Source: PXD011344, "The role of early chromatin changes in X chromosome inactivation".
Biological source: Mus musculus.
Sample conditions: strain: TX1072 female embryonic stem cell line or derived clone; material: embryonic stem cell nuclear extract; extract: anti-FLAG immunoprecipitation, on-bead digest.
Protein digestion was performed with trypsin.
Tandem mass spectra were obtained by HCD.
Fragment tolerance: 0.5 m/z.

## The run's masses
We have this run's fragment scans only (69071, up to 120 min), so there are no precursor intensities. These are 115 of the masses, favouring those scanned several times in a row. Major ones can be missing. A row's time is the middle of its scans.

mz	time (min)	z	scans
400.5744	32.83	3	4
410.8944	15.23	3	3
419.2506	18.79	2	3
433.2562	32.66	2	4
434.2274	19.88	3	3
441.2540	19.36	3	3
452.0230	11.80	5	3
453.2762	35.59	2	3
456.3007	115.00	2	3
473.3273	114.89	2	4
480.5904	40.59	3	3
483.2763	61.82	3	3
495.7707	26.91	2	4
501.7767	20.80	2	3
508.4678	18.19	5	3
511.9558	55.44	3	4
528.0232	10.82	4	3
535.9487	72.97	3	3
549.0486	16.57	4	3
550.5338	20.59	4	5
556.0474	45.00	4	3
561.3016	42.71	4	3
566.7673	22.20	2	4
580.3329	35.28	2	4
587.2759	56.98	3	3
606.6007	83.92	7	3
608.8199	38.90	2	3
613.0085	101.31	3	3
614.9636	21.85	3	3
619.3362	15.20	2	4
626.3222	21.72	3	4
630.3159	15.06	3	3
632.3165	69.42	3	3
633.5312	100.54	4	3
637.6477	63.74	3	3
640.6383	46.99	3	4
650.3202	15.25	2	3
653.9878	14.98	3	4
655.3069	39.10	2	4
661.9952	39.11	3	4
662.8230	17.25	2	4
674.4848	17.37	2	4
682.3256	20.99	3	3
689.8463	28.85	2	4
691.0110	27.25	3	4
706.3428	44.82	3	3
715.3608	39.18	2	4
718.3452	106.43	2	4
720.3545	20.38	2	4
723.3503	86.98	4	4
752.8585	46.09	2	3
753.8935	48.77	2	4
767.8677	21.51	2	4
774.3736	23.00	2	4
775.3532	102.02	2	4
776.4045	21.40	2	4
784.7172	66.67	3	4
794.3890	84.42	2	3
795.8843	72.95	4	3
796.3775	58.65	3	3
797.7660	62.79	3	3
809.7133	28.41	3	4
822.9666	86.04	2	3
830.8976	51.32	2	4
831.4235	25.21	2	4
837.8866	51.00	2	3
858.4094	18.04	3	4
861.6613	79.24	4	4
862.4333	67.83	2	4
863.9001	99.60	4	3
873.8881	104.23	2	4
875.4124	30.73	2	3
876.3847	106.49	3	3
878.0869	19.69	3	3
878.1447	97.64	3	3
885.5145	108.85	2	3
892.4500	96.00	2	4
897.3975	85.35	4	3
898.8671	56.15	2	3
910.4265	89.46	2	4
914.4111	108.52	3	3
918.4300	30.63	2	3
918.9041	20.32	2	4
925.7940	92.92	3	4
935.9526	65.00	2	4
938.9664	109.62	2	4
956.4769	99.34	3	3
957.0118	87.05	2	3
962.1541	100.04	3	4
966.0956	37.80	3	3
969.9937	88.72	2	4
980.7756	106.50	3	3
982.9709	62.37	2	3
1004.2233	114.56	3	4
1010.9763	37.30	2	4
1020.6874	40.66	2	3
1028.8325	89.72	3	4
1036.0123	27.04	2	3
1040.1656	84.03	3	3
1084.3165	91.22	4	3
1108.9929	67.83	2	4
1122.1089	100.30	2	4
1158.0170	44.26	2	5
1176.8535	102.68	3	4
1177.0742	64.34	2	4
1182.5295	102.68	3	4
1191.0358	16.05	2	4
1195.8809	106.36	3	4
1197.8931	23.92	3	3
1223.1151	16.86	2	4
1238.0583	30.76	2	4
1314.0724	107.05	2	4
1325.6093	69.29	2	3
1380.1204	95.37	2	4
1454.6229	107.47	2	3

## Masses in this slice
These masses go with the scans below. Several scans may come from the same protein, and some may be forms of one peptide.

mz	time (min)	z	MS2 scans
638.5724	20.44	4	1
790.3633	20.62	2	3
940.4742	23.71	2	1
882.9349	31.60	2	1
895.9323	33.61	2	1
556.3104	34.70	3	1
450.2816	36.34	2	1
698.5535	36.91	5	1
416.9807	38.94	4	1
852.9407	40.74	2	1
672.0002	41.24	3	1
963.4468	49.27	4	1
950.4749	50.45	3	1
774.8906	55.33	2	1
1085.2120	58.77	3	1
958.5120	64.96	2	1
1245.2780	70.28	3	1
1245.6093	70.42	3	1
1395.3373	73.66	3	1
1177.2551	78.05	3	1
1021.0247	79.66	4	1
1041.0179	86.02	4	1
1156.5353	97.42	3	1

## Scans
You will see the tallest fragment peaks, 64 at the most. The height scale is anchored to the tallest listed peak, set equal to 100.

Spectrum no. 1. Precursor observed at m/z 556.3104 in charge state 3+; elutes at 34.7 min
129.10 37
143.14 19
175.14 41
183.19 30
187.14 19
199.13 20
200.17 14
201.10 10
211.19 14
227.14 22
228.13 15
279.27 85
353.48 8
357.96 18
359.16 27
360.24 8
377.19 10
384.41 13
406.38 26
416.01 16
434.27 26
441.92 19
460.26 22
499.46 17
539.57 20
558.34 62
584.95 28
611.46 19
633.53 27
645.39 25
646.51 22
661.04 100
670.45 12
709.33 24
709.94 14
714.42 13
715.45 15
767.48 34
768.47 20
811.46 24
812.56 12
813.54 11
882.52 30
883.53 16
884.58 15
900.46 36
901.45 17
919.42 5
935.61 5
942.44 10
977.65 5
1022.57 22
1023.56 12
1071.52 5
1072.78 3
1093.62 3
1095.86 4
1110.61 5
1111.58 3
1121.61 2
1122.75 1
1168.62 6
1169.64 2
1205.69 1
Peptide call: ASSTAKVPASPLPGLDR (confidence 99%)
Protein: Serine/threonine-protein kinase MARK2 (Mark2, Q05512)
Fragment assignments: 175.14 [y1], 279.27 [y5²⁺], 384.41 [y7²⁺], 441.92 [b10-H2O²⁺], 460.26 [y4], 499.46 [b11²⁺], 645.39 [b7], 661.04 [y13²⁺], 670.45 [y6], 767.48 [y7], 768.47 [y7 13C], 882.52 [b10-H2O], 883.53 [b10-H2O 13C], 900.46 [b10], 901.45 [b10 13C], 1022.57 [y10], 1023.56 [y10 13C], 1093.62 [b12-NH3], 1110.61 [b12], 1111.58 [b12 13C], 1121.61 [y11], 1122.75 [y11 13C]

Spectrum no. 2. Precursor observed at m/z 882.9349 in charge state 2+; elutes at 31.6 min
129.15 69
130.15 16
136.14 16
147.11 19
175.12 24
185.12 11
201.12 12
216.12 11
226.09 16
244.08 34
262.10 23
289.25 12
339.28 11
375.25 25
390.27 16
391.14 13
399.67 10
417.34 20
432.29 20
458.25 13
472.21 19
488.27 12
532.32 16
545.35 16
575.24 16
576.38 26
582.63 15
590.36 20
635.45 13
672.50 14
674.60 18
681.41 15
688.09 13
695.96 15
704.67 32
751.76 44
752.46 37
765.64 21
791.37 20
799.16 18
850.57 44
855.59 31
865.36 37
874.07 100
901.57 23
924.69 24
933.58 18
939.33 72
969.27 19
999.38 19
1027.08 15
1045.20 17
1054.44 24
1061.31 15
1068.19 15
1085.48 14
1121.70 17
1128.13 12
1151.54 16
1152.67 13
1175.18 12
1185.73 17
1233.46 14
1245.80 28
Peptide call: FDKESEKYYSILDK (confidence 99%)
Protein: Rho GTPase activating protein 42 (Arhgap42, A0A1L1SSL0)
Fragment assignments: 129.15 [y1-H2O], 136.14 [imm. Y], 147.11 [y1], 262.10 [y2], 375.25 [y3], 488.27 [y4], 575.24 [y5], 590.36 [b5-NH3], 688.09 [y11²⁺], 751.76 [y12²⁺], 874.07 [precursor-H2O²⁺], 901.57 [y7], 1245.80 [y10]

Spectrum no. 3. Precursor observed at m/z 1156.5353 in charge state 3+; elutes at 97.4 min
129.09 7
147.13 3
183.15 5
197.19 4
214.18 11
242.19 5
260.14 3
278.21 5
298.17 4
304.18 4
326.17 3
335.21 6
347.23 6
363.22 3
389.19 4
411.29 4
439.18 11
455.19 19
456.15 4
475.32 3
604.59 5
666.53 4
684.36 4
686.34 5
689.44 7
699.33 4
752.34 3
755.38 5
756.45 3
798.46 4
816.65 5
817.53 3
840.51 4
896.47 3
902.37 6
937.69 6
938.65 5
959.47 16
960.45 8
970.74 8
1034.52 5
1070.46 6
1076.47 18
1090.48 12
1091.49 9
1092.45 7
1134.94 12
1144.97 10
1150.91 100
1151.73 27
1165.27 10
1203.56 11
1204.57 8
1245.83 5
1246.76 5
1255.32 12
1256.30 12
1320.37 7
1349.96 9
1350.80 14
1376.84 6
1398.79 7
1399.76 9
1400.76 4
Peptide call: QITEEDLEGKTEEEIEMMKLMGFASFDSTK isolated at M+1 (confidence 60%) or Q(deam)ITEEDLEGKTEEEIEMMKLMGFASFDSTK (confidence 15%) or another sequence or form (confidence 25%)
Protein: U4/U6.U5 small nuclear ribonucleoprotein 27 kDa protein (Snrnp27, Q8K194), if the peptide is right
Fragment assignments, taking the likeliest candidate: 129.09 [y1-H2O], 147.13 [y1], 214.18 [a2], 242.19 [b2], 326.17 [b3-NH3], 335.21 [y3], 455.19 [b4-NH3], 456.15 [b4-NH3 13C], 684.36 [y6], 699.33 [b6-NH3], 755.38 [y7], 902.37 [y8], 937.69 [b16²⁺], 959.47 [y9], 960.45 [y9 13C], 1090.48 [y10], 1091.49 [y10 13C], 1203.56 [y11], 1204.57 [y11 13C], 1255.32 [y22²⁺]

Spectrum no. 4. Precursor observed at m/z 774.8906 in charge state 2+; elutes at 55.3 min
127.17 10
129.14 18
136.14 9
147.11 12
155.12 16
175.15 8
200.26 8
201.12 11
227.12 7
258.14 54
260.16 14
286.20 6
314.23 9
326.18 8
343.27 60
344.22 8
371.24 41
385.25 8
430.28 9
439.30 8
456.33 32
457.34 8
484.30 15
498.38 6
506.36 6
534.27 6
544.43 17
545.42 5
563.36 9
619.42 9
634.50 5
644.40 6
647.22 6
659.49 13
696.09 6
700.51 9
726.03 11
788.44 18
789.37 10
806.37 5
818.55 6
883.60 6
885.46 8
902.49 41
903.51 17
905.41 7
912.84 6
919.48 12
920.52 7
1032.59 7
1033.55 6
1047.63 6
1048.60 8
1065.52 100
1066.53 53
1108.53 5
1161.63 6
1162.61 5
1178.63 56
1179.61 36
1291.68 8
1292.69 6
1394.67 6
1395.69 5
Peptide call: GPCIIYNEDNGIIK (confidence 99%)
Protein: Large ribosomal subunit protein uL4 (Rpl4, Q9D8E6)
Fragment assignments: 127.17 [a2], 129.14 [y1-H2O], 136.14 [imm. Y], 147.11 [y1], 155.12 [b2], 258.14 [b3], 260.16 [y2], 343.27 [a4], 371.24 [b4], 430.28 [y4], 456.33 [a5], 484.30 [b5], 544.43 [y5], 545.42 [y5 13C], 619.42 [a6], 647.22 [b6], 659.49 [y6], 788.44 [y7], 789.37 [y7 13C], 885.46 [y8-NH3], 902.49 [y8], 903.51 [y8 13C], 1047.63 [y9-H2O], 1048.60 [y9-NH3], 1065.52 [y9], 1066.53 [y9 13C], 1161.63 [y10-NH3], 1162.61 [y10-NH3 13C], 1178.63 [y10], 1179.61 [y10 13C], 1291.68 [y11], 1292.69 [y11 13C], 1394.67 [y12], 1395.69 [y12 13C]

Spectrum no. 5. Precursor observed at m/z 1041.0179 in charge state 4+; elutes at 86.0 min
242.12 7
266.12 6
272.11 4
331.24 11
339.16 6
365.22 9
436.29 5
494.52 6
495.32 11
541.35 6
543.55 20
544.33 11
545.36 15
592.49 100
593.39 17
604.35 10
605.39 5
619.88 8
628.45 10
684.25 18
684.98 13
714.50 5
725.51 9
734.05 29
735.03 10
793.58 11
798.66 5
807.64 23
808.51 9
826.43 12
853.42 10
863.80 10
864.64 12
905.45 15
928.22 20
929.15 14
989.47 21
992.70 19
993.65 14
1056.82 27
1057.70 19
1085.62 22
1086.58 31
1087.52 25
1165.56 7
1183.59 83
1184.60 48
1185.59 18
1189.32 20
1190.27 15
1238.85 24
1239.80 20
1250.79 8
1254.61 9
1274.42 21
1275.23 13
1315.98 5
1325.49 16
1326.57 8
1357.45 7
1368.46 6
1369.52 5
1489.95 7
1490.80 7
Peptide call: RQAFTPSSTMMEVFLQEKPPAVATSTAAPPPPS(ph)SPLPSK (confidence 50%) or RQAFTPSSTMMEVFLQEKPPAVATSTAAPPPPSS(ph)PLPSK (confidence 40%)
Protein: Ubiquitin-associated protein 2-like (Ubap2l, Q80X50)
Fragment assignments, taking the likeliest candidate: 331.24 [y3], 339.16 [b3-NH3], 541.35 [y5], 592.49 [y11²⁺], 604.35 [b5], 605.39 [b5 13C], 619.88 [b11²⁺], 628.45 [y6], 734.05 [b13²⁺], 807.64 [b14²⁺], 826.43 [b22³⁺], 989.47 [y9], 992.70 [b17²⁺], 1056.82 [b18²⁺ or y30-H2O³⁺], 1085.62 [y11-H3PO4], 1086.58 [y10], 1087.52 [y10 13C], 1165.56 [y11-H2O], 1183.59 [y11], 1184.60 [y11 13C], 1189.32 [b21²⁺], 1238.85 [b22²⁺], 1254.61 [y12], 1274.42 [b23²⁺ or y25²⁺], 1368.46 [b25²⁺], 1489.95 [b28²⁺]

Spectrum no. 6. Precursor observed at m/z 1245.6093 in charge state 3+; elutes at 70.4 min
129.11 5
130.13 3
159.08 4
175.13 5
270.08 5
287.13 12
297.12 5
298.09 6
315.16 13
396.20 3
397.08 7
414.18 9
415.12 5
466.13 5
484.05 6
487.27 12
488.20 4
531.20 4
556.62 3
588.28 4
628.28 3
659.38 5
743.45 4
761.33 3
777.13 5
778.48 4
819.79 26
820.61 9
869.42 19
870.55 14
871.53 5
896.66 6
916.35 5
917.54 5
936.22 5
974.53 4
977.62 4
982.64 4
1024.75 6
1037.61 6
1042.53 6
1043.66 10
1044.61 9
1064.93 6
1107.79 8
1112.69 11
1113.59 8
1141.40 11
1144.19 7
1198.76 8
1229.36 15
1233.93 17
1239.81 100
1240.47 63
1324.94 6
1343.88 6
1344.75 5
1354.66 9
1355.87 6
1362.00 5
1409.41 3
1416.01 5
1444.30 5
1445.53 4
Peptide call: QWVSSATSANDSFEIRPSSKPDMETIPIGDLQAR isolated at M+1 (confidence 85%) or another sequence or form (confidence 15%)
Protein: Taperin (Tprn, A2AI08)
Fragment assignments: 159.08 [imm. W], 175.13 [y1], 287.13 [a2], 297.12 [b2-H2O], 298.09 [b2-NH3], 315.16 [b2], 396.20 [b3-H2O], 397.08 [b3-NH3], 414.18 [b3], 487.27 [y4], 488.20 [y4 13C], 588.28 [b5], 778.48 [y14²⁺], 869.42 [y8], 1043.66 [y29-H2O³⁺], 1112.69 [y20²⁺], 1444.30 [y26²⁺]

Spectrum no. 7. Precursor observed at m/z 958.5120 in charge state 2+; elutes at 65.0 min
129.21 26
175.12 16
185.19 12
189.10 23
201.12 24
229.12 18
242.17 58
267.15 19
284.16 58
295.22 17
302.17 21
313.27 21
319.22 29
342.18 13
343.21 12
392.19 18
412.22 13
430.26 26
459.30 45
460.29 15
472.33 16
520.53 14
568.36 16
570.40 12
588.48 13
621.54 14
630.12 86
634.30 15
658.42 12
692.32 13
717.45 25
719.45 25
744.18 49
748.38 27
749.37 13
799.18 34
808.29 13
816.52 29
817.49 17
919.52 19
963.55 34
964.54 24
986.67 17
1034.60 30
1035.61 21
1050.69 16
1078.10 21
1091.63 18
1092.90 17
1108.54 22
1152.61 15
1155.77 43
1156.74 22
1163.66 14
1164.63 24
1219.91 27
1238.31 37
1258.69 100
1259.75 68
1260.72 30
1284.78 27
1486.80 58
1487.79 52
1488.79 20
Peptide call: STLQPMPNGATVTLLGTSK (confidence 90%)
Protein: Isoform 2 of Serine-rich coiled-coil domain-containing protein 2 (Ccser2, Q3UHI0-2) (or a close relative)
Fragment assignments: 129.21 [y1-H2O], 189.10 [b2], 284.16 [b3-H2O], 302.17 [b3], 392.19 [y4], 412.22 [b4-H2O], 430.26 [b4], 630.12 [y13²⁺], 658.42 [b6], 719.45 [y7], 744.18 [y15²⁺], 799.18 [y16-H2O²⁺], 808.29 [y16²⁺], 919.52 [y9], 1258.69 [y13], 1259.75 [y13 13C], 1486.80 [y15], 1487.79 [y15 13C]

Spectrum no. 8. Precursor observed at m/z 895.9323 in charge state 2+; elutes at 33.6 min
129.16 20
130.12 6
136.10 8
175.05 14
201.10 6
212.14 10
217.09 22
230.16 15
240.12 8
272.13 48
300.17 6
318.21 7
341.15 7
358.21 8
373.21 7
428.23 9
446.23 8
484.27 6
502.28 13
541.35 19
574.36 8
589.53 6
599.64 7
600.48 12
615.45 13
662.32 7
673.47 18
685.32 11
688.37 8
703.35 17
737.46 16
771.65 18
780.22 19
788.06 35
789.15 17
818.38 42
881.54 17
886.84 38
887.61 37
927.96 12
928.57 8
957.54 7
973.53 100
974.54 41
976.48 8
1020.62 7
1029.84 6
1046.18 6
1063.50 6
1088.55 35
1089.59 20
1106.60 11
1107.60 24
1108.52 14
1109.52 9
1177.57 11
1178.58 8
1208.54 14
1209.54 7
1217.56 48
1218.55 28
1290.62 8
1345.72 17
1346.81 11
Peptide call: SETQKEDPFNLTEPR (confidence 99%)
Protein: Zinc finger protein 281 (Znf281, Q99LI5)
Fragment assignments: 175.05 [y1], 217.09 [b2], 272.13 [y2], 300.17 [b3-H2O], 318.21 [b3], 428.23 [b4-H2O], 446.23 [b4], 484.27 [y4-H2O], 502.28 [y4], 574.36 [b5], 600.48 [y10-H2O²⁺], 615.45 [y5], 673.47 [y11²⁺], 685.32 [b6-H2O], 703.35 [b6], 737.46 [y12²⁺], 788.06 [y13²⁺], 818.38 [b7], 886.84 [precursor-H2O²⁺], 973.53 [y8], 974.54 [y8 13C], 1088.55 [y9], 1089.59 [y9 13C], 1217.56 [y10], 1218.55 [y10 13C], 1345.72 [y11], 1346.81 [y11 13C]

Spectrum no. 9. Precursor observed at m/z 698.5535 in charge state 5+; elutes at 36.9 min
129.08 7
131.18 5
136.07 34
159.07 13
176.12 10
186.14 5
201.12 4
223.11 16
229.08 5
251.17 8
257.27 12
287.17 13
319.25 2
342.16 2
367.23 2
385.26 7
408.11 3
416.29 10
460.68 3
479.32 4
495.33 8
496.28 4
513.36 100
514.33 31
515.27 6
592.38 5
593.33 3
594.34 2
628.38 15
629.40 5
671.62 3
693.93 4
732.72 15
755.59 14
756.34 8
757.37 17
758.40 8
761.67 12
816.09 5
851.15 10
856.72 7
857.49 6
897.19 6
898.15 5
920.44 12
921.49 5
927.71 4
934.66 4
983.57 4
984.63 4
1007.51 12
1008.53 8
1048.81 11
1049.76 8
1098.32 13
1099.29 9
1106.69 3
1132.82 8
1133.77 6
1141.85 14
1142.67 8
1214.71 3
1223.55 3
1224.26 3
Peptide call: TGQPMIHIYLDKETGKPKGDATVSYEDPPTAK isolated at M+1 (confidence 85%) or another sequence or form (confidence 15%)
Protein: RNA-binding protein EWS (Ewsr1, Q61545)
Fragment assignments: 131.18 [a2], 136.07 [imm. Y], 159.07 [b2], 201.12 [y2-NH3], 257.27 [y5²⁺], 287.17 [b3], 319.25 [y3], 367.23 [b4-NH3], 416.29 [y4], 495.33 [y5-H2O], 513.36 [y5], 514.33 [y5 13C], 515.27 [b5], 628.38 [y6 or b6], 757.37 [y7], 758.40 [y7 13C], 920.44 [y8], 921.49 [y8 13C], 1007.51 [y9], 1008.53 [y9 13C], 1106.69 [y10], 1224.26 [y23²⁺]

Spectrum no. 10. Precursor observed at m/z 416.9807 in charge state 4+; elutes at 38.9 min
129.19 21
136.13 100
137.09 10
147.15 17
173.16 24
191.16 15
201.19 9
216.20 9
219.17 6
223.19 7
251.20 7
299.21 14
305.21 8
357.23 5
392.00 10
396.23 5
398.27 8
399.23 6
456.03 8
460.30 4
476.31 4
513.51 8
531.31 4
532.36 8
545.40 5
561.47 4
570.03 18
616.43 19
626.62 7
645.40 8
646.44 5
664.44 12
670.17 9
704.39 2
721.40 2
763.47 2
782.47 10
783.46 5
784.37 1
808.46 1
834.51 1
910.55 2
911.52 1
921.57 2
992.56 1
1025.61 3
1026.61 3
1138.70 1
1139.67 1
Peptide call: YYSILDKHLNLSAK (confidence 99%)
Protein: Rho GTPase activating protein 42 (Arhgap42, A0A1L1SSL0)
Fragment assignments: 129.19 [y1-H2O], 136.13 [imm. Y], 147.15 [y1], 201.19 [y2-NH3], 299.21 [a2], 305.21 [y3], 392.00 [y7²⁺], 396.23 [b3-H2O], 456.03 [y8²⁺], 513.51 [y9²⁺], 532.36 [y5], 570.03 [y10²⁺], 626.62 [y11²⁺], 645.40 [y6], 670.17 [y12²⁺], 782.47 [y7], 783.46 [y7 13C], 910.55 [y8], 1025.61 [y9], 1138.70 [y10]

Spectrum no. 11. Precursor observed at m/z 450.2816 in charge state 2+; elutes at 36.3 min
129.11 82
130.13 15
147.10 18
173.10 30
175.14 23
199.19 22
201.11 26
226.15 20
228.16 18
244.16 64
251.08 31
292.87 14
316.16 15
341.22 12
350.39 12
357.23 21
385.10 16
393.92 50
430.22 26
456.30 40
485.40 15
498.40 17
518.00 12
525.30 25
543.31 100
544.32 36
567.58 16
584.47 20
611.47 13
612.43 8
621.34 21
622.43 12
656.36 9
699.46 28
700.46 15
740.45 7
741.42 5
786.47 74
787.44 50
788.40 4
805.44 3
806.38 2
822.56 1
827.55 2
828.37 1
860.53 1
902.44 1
Peptide call: VSEVKLPK (confidence 85%) or GSVLSPLVK (confidence 5%)
Protein: Periaxin (Prx, O55103)
Fragment assignments, taking the likeliest candidate: 129.11 [y1-H2O], 147.10 [y1], 226.15 [y2-H2O], 244.16 [y2], 292.87 [y5²⁺], 316.16 [b3], 357.23 [y3], 485.40 [y4], 525.30 [b5-H2O], 543.31 [b5], 544.32 [b5 13C], 584.47 [y5], 656.36 [b6]

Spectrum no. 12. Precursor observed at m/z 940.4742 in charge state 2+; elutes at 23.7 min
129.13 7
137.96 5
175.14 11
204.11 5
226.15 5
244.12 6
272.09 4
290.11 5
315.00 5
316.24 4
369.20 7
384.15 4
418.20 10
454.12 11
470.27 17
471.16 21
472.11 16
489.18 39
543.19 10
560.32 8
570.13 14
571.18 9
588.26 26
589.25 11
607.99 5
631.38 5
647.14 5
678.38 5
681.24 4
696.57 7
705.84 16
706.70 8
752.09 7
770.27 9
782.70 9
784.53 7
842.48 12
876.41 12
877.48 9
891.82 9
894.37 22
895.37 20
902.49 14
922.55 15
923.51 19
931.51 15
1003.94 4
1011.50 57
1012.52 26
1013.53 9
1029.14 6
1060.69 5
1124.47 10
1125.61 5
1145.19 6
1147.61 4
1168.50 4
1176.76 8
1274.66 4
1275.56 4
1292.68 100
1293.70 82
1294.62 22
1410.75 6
Peptide call: SSDQAVPAIPTSNSYSKK (confidence 90%)
Protein: Serine/threonine-protein kinase MARK2 (Mark2, Q05512)
Fragment assignments: 129.13 [y1-H2O], 175.14 [b2], 272.09 [b3-H2O], 290.11 [b3], 418.20 [b4], 471.16 [b5-H2O], 489.18 [b5], 560.32 [a6], 570.13 [b6-H2O], 588.26 [b6], 589.25 [b6 13C], 696.57 [y13²⁺], 931.51 [precursor-H2O²⁺], 1011.50 [y9], 1012.52 [y9 13C], 1124.47 [y10], 1125.61 [y10 13C], 1274.66 [y12-H2O], 1275.56 [y12-NH3], 1292.68 [y12], 1293.70 [y12 13C]

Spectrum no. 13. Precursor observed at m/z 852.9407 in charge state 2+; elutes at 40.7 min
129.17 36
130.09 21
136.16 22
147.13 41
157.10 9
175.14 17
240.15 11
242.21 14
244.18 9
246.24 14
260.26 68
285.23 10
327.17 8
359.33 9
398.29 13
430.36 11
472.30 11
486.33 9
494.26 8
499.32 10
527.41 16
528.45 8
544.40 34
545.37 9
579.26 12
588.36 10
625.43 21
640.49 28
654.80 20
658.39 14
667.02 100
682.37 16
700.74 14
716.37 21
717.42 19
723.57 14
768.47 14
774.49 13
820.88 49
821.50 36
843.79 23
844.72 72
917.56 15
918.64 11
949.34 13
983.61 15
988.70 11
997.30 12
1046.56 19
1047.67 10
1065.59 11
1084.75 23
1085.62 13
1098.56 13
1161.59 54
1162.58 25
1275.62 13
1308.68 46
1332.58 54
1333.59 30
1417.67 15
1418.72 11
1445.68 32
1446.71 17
Against scan 4, the neutral mass is about 156.10 Da heavier. Recurring here: scan 4's y1, y2, y4, y5 and y9. Shifted by that mass: scan 4's b5 to 640.49 (b6 here).
Peptide call: RGPCIIYNEDNGIIK (confidence 99%)
Protein: Large ribosomal subunit protein uL4 (Rpl4, Q9D8E6)
Fragment assignments: 129.17 [a1], 136.16 [imm. Y], 147.13 [y1], 242.21 [y2-H2O], 260.26 [y2], 430.36 [y4], 499.32 [a5], 527.41 [b5 or y5-NH3], 544.40 [y5], 545.37 [y5 13C], 640.49 [b6], 667.02 [b12²⁺], 723.57 [b13²⁺], 843.79 [precursor-H2O²⁺], 917.56 [b8], 918.64 [b8 13C], 1046.56 [b9], 1047.67 [b9 13C], 1065.59 [y9], 1161.59 [b10], 1162.58 [b10 13C], 1275.62 [b11], 1332.58 [b12], 1333.59 [b12 13C], 1445.68 [b13], 1446.71 [b13 13C]

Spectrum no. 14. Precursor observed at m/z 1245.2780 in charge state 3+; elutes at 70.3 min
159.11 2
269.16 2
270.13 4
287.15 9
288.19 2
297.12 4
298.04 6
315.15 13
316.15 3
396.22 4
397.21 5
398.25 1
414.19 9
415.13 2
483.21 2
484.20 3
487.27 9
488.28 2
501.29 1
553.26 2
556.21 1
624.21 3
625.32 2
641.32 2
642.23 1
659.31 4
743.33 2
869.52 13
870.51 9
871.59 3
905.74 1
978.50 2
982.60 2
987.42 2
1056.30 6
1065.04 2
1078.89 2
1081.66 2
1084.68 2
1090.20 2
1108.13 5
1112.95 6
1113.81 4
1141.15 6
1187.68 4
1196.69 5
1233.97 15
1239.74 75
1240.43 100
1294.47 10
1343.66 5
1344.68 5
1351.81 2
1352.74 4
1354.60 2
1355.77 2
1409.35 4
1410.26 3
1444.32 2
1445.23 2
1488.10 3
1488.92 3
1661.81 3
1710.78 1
Peptide call: QWVSSATSANDSFEIRPSSKPDMETIPIGDLQAR (confidence 90%)
Protein: Taperin (Tprn, A2AI08)
Fragment assignments: 159.11 [imm. W], 287.15 [a2], 297.12 [b2-H2O], 298.04 [b2-NH3], 315.15 [b2], 396.22 [b3-H2O], 397.21 [b3-NH3], 398.25 [b3-NH3 13C], 414.19 [b3], 415.13 [b3 13C], 484.20 [b4-NH3], 487.27 [y4], 488.28 [y4 13C], 501.29 [b4], 743.33 [b7-NH3], 869.52 [y8], 870.51 [y8 13C], 982.60 [y9], 1056.30 [y19²⁺], 1090.20 [b20²⁺], 1294.47 [y23²⁺], 1343.66 [y12], 1344.68 [y12 13C], 1444.32 [y26²⁺]

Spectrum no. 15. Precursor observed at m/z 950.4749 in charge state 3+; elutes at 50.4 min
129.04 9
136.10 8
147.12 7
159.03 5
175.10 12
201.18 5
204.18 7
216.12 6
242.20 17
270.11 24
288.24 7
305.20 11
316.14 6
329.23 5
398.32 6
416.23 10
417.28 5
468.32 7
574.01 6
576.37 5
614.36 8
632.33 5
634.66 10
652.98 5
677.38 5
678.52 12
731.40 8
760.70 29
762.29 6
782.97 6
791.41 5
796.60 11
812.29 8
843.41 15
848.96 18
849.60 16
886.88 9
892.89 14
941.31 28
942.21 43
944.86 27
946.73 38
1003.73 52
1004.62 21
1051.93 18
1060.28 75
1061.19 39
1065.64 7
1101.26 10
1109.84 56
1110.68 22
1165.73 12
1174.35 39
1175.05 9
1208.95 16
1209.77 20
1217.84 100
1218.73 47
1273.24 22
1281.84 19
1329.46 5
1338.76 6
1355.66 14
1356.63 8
Peptide call: SSLQSEVLNGNEHVGFGFNRPYAAAGK (confidence 99%)
Protein: Isoform 2 of Serine-rich coiled-coil domain-containing protein 2 (Ccser2, Q3UHI0-2) (or a close relative)
Fragment assignments: 129.04 [y1-H2O], 136.10 [imm. Y], 175.10 [b2], 204.18 [y2], 270.11 [b3-H2O], 288.24 [b3], 329.23 [y4-NH3], 398.32 [b4-H2O], 416.23 [b4], 576.37 [y11²⁺], 614.36 [b6-H2O], 632.33 [b6], 677.38 [y7], 678.52 [y13²⁺], 731.40 [b7], 796.60 [y15²⁺], 812.29 [y23³⁺], 892.89 [y25³⁺], 941.31 [b9-NH3], 944.86 [precursor-H2O³⁺], 946.73 [y18²⁺], 1003.73 [y19²⁺], 1060.28 [y20²⁺], 1109.84 [y21²⁺], 1174.35 [y22²⁺], 1217.84 [y23²⁺], 1281.84 [y24²⁺], 1355.66 [y13], 1356.63 [y13 13C]

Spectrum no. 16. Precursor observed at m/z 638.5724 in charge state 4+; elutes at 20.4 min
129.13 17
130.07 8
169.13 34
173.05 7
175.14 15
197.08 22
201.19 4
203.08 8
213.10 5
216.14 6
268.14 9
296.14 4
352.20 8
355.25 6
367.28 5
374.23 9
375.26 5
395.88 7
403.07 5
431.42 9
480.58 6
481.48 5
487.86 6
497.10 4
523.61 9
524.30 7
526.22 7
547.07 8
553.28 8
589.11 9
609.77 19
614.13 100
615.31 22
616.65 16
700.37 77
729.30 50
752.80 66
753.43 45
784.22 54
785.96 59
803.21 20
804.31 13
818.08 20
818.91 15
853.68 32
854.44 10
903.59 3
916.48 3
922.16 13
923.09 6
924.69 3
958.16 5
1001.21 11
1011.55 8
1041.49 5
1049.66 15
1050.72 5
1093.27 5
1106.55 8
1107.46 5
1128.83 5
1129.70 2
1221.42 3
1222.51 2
Peptide call: VPVASPSAHNISSSSGAPDRTNFPR (confidence 98%)
Protein: Serine/threonine-protein kinase MARK2 (Mark2, Q05512)
Fragment assignments: 169.13 [a2], 175.14 [y1], 197.08 [b2], 268.14 [a3], 296.14 [b3], 367.28 [b4], 395.88 [y6²⁺], 700.37 [y20³⁺], 729.30 [y21³⁺], 752.80 [y22³⁺], 785.96 [y23³⁺], 818.08 [y24³⁺], 853.68 [y16²⁺], 922.16 [y17²⁺], 1001.21 [y19²⁺ or b21-H2O²⁺], 1049.66 [y20²⁺], 1093.27 [y21²⁺], 1128.83 [y22²⁺]

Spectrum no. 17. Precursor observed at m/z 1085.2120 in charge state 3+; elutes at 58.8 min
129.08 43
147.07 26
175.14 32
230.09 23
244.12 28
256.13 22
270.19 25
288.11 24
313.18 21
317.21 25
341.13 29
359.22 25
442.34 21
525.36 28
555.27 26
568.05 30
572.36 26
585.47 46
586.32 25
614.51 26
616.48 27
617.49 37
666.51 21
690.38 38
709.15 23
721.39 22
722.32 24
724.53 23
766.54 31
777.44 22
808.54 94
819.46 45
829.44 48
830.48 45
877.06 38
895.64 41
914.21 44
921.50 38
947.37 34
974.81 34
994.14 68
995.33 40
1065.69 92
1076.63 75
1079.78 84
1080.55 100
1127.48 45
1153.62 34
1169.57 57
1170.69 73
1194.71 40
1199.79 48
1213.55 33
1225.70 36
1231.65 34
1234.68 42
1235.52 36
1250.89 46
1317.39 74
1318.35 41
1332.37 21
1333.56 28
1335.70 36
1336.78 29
Peptide call: DLTQAKN(deam)GFSSVQATQLQTTQSVEGATGSAVK (confidence 50%) or DLTQ(deam)AKNGFSSVQATQLQTTQSVEGATGSAVK (confidence 15%) or another sequence or form (confidence 35%)
Protein: Ubiquitin-associated protein 2-like (Ubap2l, Q80X50), if the peptide is right
Fragment assignments, taking the likeliest candidate: 129.08 [y1-H2O], 147.07 [y1], 317.21 [y3], 616.48 [y7-NH3 or b12-H2O²⁺], 690.38 [y8], 819.46 [y9], 829.44 [b8], 1213.55 [y24²⁺], 1231.65 [b12-H2O], 1234.68 [y13], 1235.52 [y13 13C], 1335.70 [y14], 1336.78 [y14 13C]

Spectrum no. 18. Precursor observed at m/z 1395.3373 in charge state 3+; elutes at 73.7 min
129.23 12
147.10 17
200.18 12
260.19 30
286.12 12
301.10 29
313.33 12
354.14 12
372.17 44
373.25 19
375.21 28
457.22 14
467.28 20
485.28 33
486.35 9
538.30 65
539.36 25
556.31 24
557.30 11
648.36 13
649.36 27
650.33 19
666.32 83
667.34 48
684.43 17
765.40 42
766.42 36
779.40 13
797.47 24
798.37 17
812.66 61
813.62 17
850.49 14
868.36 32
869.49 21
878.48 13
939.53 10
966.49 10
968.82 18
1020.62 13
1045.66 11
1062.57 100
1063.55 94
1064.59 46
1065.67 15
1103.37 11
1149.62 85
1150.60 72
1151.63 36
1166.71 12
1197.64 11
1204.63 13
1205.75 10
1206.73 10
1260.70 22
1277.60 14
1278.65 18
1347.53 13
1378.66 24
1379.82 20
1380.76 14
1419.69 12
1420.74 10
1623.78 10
Peptide call: TAQALAQLAAQHSQSGSTTTSSWDMGSTTQSPSLVQYDLK isolated at M+1 (confidence 90%)
Protein: Ubiquitin-associated protein 2-like (Ubap2l, Q80X50)
Fragment assignments: 147.10 [y1], 260.19 [y2], 301.10 [b3], 354.14 [b4-H2O], 372.17 [b4], 375.21 [y3], 457.22 [a5], 467.28 [b5-H2O], 485.28 [b5], 486.35 [b5 13C], 538.30 [y4], 539.36 [y4 13C], 556.31 [b6], 557.30 [b6 13C], 648.36 [y5-H2O], 649.36 [y5-NH3], 666.32 [y5], 684.43 [b7], 765.40 [y6], 779.40 [b8-H2O], 797.47 [b8], 812.66 [y15²⁺], 850.49 [b9-H2O], 868.36 [b9], 869.49 [b9 13C], 878.48 [y7], 939.53 [b10], 1062.57 [y9], 1149.62 [y10], 1150.60 [y10 13C], 1204.63 [b12], 1205.75 [b12 13C], 1260.70 [y11-NH3], 1277.60 [y11], 1378.66 [y12], 1379.82 [y12 13C], 1419.69 [b14], 1420.74 [b14 13C], 1623.78 [y15]

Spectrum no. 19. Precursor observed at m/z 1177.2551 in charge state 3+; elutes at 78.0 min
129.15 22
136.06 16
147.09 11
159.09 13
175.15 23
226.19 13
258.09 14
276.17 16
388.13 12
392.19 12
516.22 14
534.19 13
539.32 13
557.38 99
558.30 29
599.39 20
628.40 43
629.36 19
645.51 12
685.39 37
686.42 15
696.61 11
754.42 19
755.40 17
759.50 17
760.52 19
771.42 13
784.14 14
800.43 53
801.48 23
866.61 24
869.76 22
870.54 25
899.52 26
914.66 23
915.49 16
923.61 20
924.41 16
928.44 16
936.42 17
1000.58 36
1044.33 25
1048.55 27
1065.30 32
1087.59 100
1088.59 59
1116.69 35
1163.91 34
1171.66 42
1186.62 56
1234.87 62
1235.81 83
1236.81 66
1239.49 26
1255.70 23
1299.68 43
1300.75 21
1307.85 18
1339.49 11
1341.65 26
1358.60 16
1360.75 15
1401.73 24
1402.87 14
Peptide call: QFEEPKGEVGWASQSQGLGSQLVSTVDGAPALEK (confidence 90%)
Protein: Taperin (Tprn, A2AI08)
Fragment assignments: 129.15 [y1-H2O], 147.09 [y1], 159.09 [imm. W], 258.09 [b2-H2O or y2-H2O], 276.17 [y2 or b2], 388.13 [b3-NH3], 516.22 [b4-H2O], 534.19 [b4], 539.32 [y5-H2O], 557.38 [y5], 558.30 [y5 13C], 628.40 [y6], 629.36 [y6 13C], 685.39 [y7], 686.42 [y7 13C], 759.50 [b6], 800.43 [y8], 801.48 [y8 13C], 899.52 [y9], 914.66 [b17-H2O²⁺], 923.61 [b17²⁺], 928.44 [b8-NH3], 1000.58 [y10], 1087.59 [y11], 1088.59 [y11 13C], 1171.66 [precursor-H2O³⁺], 1186.62 [y12], 1299.68 [y13], 1300.75 [y13 13C], 1341.65 [b12-NH3], 1358.60 [b12]

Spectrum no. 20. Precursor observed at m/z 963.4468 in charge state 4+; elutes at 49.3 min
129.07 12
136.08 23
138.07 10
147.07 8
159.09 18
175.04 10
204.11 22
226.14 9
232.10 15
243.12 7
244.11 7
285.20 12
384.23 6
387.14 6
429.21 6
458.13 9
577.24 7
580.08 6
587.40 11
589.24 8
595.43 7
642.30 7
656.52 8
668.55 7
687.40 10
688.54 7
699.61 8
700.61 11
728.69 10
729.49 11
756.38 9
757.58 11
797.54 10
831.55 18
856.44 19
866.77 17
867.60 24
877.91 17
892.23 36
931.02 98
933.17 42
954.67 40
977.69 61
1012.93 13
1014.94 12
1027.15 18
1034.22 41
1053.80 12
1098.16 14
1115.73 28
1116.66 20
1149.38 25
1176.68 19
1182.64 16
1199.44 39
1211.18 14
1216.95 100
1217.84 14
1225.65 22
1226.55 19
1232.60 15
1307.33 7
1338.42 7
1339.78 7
Peptide call: ISWEEYKQATYGYYLGNPAEFHDSSDHHTFKK isolated at M+2 (confidence 95%)
Protein: Reticulocalbin-1 (Rcn1, Q05186)
Fragment assignments: 129.07 [y1-H2O], 136.08 [imm. Y], 138.07 [y2²⁺], 147.07 [y1], 159.09 [imm. W], 387.14 [b3], 642.30 [y5-H2O], 700.61 [b11²⁺], 797.54 [y6], 892.23 [b14²⁺ or y15²⁺], 977.69 [y17²⁺], 1034.22 [y18²⁺ or b17²⁺], 1115.73 [y19²⁺], 1182.64 [b20²⁺], 1216.95 [y30³⁺], 1225.65 [y21²⁺], 1307.33 [y22²⁺], 1338.42 [y11]

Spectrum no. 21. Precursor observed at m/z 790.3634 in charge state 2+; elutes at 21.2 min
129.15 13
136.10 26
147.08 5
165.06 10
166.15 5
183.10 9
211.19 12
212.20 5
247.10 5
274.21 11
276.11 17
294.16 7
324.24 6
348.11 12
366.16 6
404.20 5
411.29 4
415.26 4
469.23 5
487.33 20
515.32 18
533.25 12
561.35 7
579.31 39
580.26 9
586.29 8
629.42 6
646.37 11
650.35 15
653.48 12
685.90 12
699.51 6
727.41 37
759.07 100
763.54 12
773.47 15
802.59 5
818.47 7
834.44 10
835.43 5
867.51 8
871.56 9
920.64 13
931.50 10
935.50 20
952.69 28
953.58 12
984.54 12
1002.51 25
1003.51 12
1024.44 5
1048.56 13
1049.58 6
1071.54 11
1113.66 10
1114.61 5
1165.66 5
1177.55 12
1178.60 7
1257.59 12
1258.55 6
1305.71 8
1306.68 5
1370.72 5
Peptide call: MK(me)EEKEEEEQEK (confidence 90%)
Protein: a variant or close relative of Caldesmon 1 (Cald1, E9QA15)
Fragment assignments: 129.15 [y1-H2O], 147.08 [y1], 274.21 [b2], 276.11 [y2], 404.20 [y3], 515.32 [b4-NH3 or y4-H2O], 533.25 [y4], 920.64 [y7], 1048.56 [y8], 1049.58 [y8 13C], 1177.55 [y9], 1178.60 [y9 13C]

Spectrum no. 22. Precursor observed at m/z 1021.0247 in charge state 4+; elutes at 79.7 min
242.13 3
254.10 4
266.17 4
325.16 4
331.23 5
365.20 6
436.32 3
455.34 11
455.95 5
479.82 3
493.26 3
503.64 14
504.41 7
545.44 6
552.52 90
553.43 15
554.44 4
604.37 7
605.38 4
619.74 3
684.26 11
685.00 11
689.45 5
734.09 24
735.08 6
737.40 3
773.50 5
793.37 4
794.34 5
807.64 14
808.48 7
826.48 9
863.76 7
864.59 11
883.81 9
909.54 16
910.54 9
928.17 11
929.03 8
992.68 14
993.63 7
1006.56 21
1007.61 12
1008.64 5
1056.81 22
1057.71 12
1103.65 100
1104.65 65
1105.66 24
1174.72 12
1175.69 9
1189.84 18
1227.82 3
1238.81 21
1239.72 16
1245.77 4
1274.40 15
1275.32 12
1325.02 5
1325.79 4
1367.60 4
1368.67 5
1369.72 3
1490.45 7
Peptide call: RQAFTPSSTMMEVFLQEKPPAVATSTAAPPPPSSPLPSK (confidence 99%)
Protein: Ubiquitin-associated protein 2-like (Ubap2l, Q80X50)
Fragment assignments: 331.23 [y3], 455.34 [y9²⁺], 552.52 [y11²⁺], 604.37 [b5], 619.74 [b11²⁺], 684.26 [b12²⁺ or b6-NH3], 734.09 [b13²⁺], 807.64 [b14²⁺], 826.48 [b22³⁺], 883.81 [b24³⁺], 909.54 [y9], 910.54 [y9 13C], 928.17 [b16²⁺ or y20-H2O²⁺], 992.68 [b17²⁺], 1006.56 [y10], 1007.61 [y10 13C], 1056.81 [b18²⁺], 1103.65 [y11], 1104.65 [y11 13C], 1174.72 [y12], 1175.69 [y12 13C], 1227.82 [y13-H2O], 1238.81 [b22²⁺], 1245.77 [y13], 1274.40 [b23²⁺], 1367.60 [b12]

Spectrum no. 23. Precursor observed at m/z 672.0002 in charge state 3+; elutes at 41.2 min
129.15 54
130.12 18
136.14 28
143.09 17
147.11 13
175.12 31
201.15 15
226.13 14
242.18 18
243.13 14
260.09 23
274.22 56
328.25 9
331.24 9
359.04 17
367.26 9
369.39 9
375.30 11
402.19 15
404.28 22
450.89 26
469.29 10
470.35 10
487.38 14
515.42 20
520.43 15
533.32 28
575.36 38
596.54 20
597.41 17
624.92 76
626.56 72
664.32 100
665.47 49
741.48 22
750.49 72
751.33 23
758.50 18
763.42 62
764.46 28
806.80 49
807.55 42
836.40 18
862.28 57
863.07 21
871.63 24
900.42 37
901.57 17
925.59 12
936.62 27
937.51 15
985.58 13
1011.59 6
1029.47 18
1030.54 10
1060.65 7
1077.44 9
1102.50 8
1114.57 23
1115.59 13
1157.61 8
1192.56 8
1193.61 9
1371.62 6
Peptide call: AAMQLKDVQEHVMEAASR (confidence 99%)
Protein: Granule associated Rac and RHOG effector 1 (Garre1, Q8C5X1)
Fragment assignments: 143.09 [b2], 175.12 [y1], 274.22 [b3], 402.19 [b4], 404.28 [y4], 450.89 [y8²⁺ or b12³⁺], 515.42 [y9²⁺ or b5], 533.32 [y5], 624.92 [y16³⁺], 626.56 [b11²⁺], 664.32 [y6], 665.47 [y6 13C], 750.49 [y13²⁺], 758.50 [b7], 763.42 [y7], 764.46 [y7 13C], 806.80 [y14²⁺], 900.42 [y8], 901.57 [y8 13C], 936.62 [y16²⁺], 985.58 [b9], 1011.59 [y9-H2O], 1029.47 [y9], 1030.54 [y9 13C], 1114.57 [b10], 1115.59 [b10 13C], 1157.61 [y10], 1371.62 [y12]

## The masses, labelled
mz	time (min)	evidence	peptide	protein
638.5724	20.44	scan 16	VPVASPSAHNISSSSGAPDRTNFPR	Mark2
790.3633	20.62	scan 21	MK(me)EEKEEEEQEK	a variant or close relative of Cald1
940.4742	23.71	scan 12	SSDQAVPAIPTSNSYSKK	Mark2
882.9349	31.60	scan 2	FDKESEKYYSILDK	Arhgap42
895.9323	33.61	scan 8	SETQKEDPFNLTEPR	Znf281
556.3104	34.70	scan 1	ASSTAKVPASPLPGLDR	Mark2
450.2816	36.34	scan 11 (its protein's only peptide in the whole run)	VSEVKLPK	Prx (rests on one peptide)
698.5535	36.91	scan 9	TGQPMIHIYLDKETGKPKGDATVSYEDPPTAK isolated at M+1	Ewsr1
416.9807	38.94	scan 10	YYSILDKHLNLSAK	Arhgap42
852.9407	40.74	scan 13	RGPCIIYNEDNGIIK	Rpl4
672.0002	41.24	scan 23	AAMQLKDVQEHVMEAASR	Garre1
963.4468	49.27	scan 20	ISWEEYKQATYGYYLGNPAEFHDSSDHHTFKK isolated at M+2	Rcn1
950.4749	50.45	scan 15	SSLQSEVLNGNEHVGFGFNRPYAAAGK	Ccser2 (or a close relative)
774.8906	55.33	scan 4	GPCIIYNEDNGIIK	Rpl4
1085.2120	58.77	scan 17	DLTQAKN(deam)GFSSVQATQLQTTQSVEGATGSAVK (uncertain)	Ubap2l, if the peptide is right
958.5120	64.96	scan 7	STLQPMPNGATVTLLGTSK	Ccser2 (or a close relative)
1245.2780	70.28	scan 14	QWVSSATSANDSFEIRPSSKPDMETIPIGDLQAR	Tprn
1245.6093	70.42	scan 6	QWVSSATSANDSFEIRPSSKPDMETIPIGDLQAR isolated at M+1	Tprn
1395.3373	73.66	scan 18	TAQALAQLAAQHSQSGSTTTSSWDMGSTTQSPSLVQYDLK isolated at M+1	Ubap2l
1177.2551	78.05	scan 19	QFEEPKGEVGWASQSQGLGSQLVSTVDGAPALEK	Tprn
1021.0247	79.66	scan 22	RQAFTPSSTMMEVFLQEKPPAVATSTAAPPPPSSPLPSK	Ubap2l
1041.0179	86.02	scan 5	RQAFTPSSTMMEVFLQEKPPAVATSTAAPPPPS(ph)SPLPSK (site uncertain)	Ubap2l
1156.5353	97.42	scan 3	QITEEDLEGKTEEEIEMMKLMGFASFDSTK isolated at M+1 (uncertain)	Snrnp27, if the peptide is right

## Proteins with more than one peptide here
- Scans 1, 12 and 16: 3 peptides of Serine/threonine-protein kinase MARK2 (Mark2, Q05512). These scans cover residues 408-425, 444-460 and 562-586 of its 776 residues.
- Scans 2 and 10: 2 peptides of Rho GTPase activating protein 42 (Arhgap42, A0A1L1SSL0). These scans cover residues 134-154 of its 180 residues.
- Scans 4 and 13: 2 peptides of Large ribosomal subunit protein uL4 (Rpl4, Q9D8E6). These scans cover residues 205-219 of its 419 residues.
- Scans 5, 18 and 22: 2 peptides of Ubiquitin-associated protein 2-like (Ubap2l, Q80X50). These scans cover residues 388-427 and 441-479 of its 1107 residues. Scan 17 may belong here too.
- Scans 6, 14 and 19: 2 peptides of Taperin (Tprn, A2AI08). These scans cover residues 325-358 and 389-422 of its 749 residues.
- Scans 7 and 15: 2 peptides of Isoform 2 of Serine-rich coiled-coil domain-containing protein 2 (Ccser2, Q3UHI0-2). These scans cover residues 25-43 and 272-298 of its 1038 residues. Each could also come from a close relative.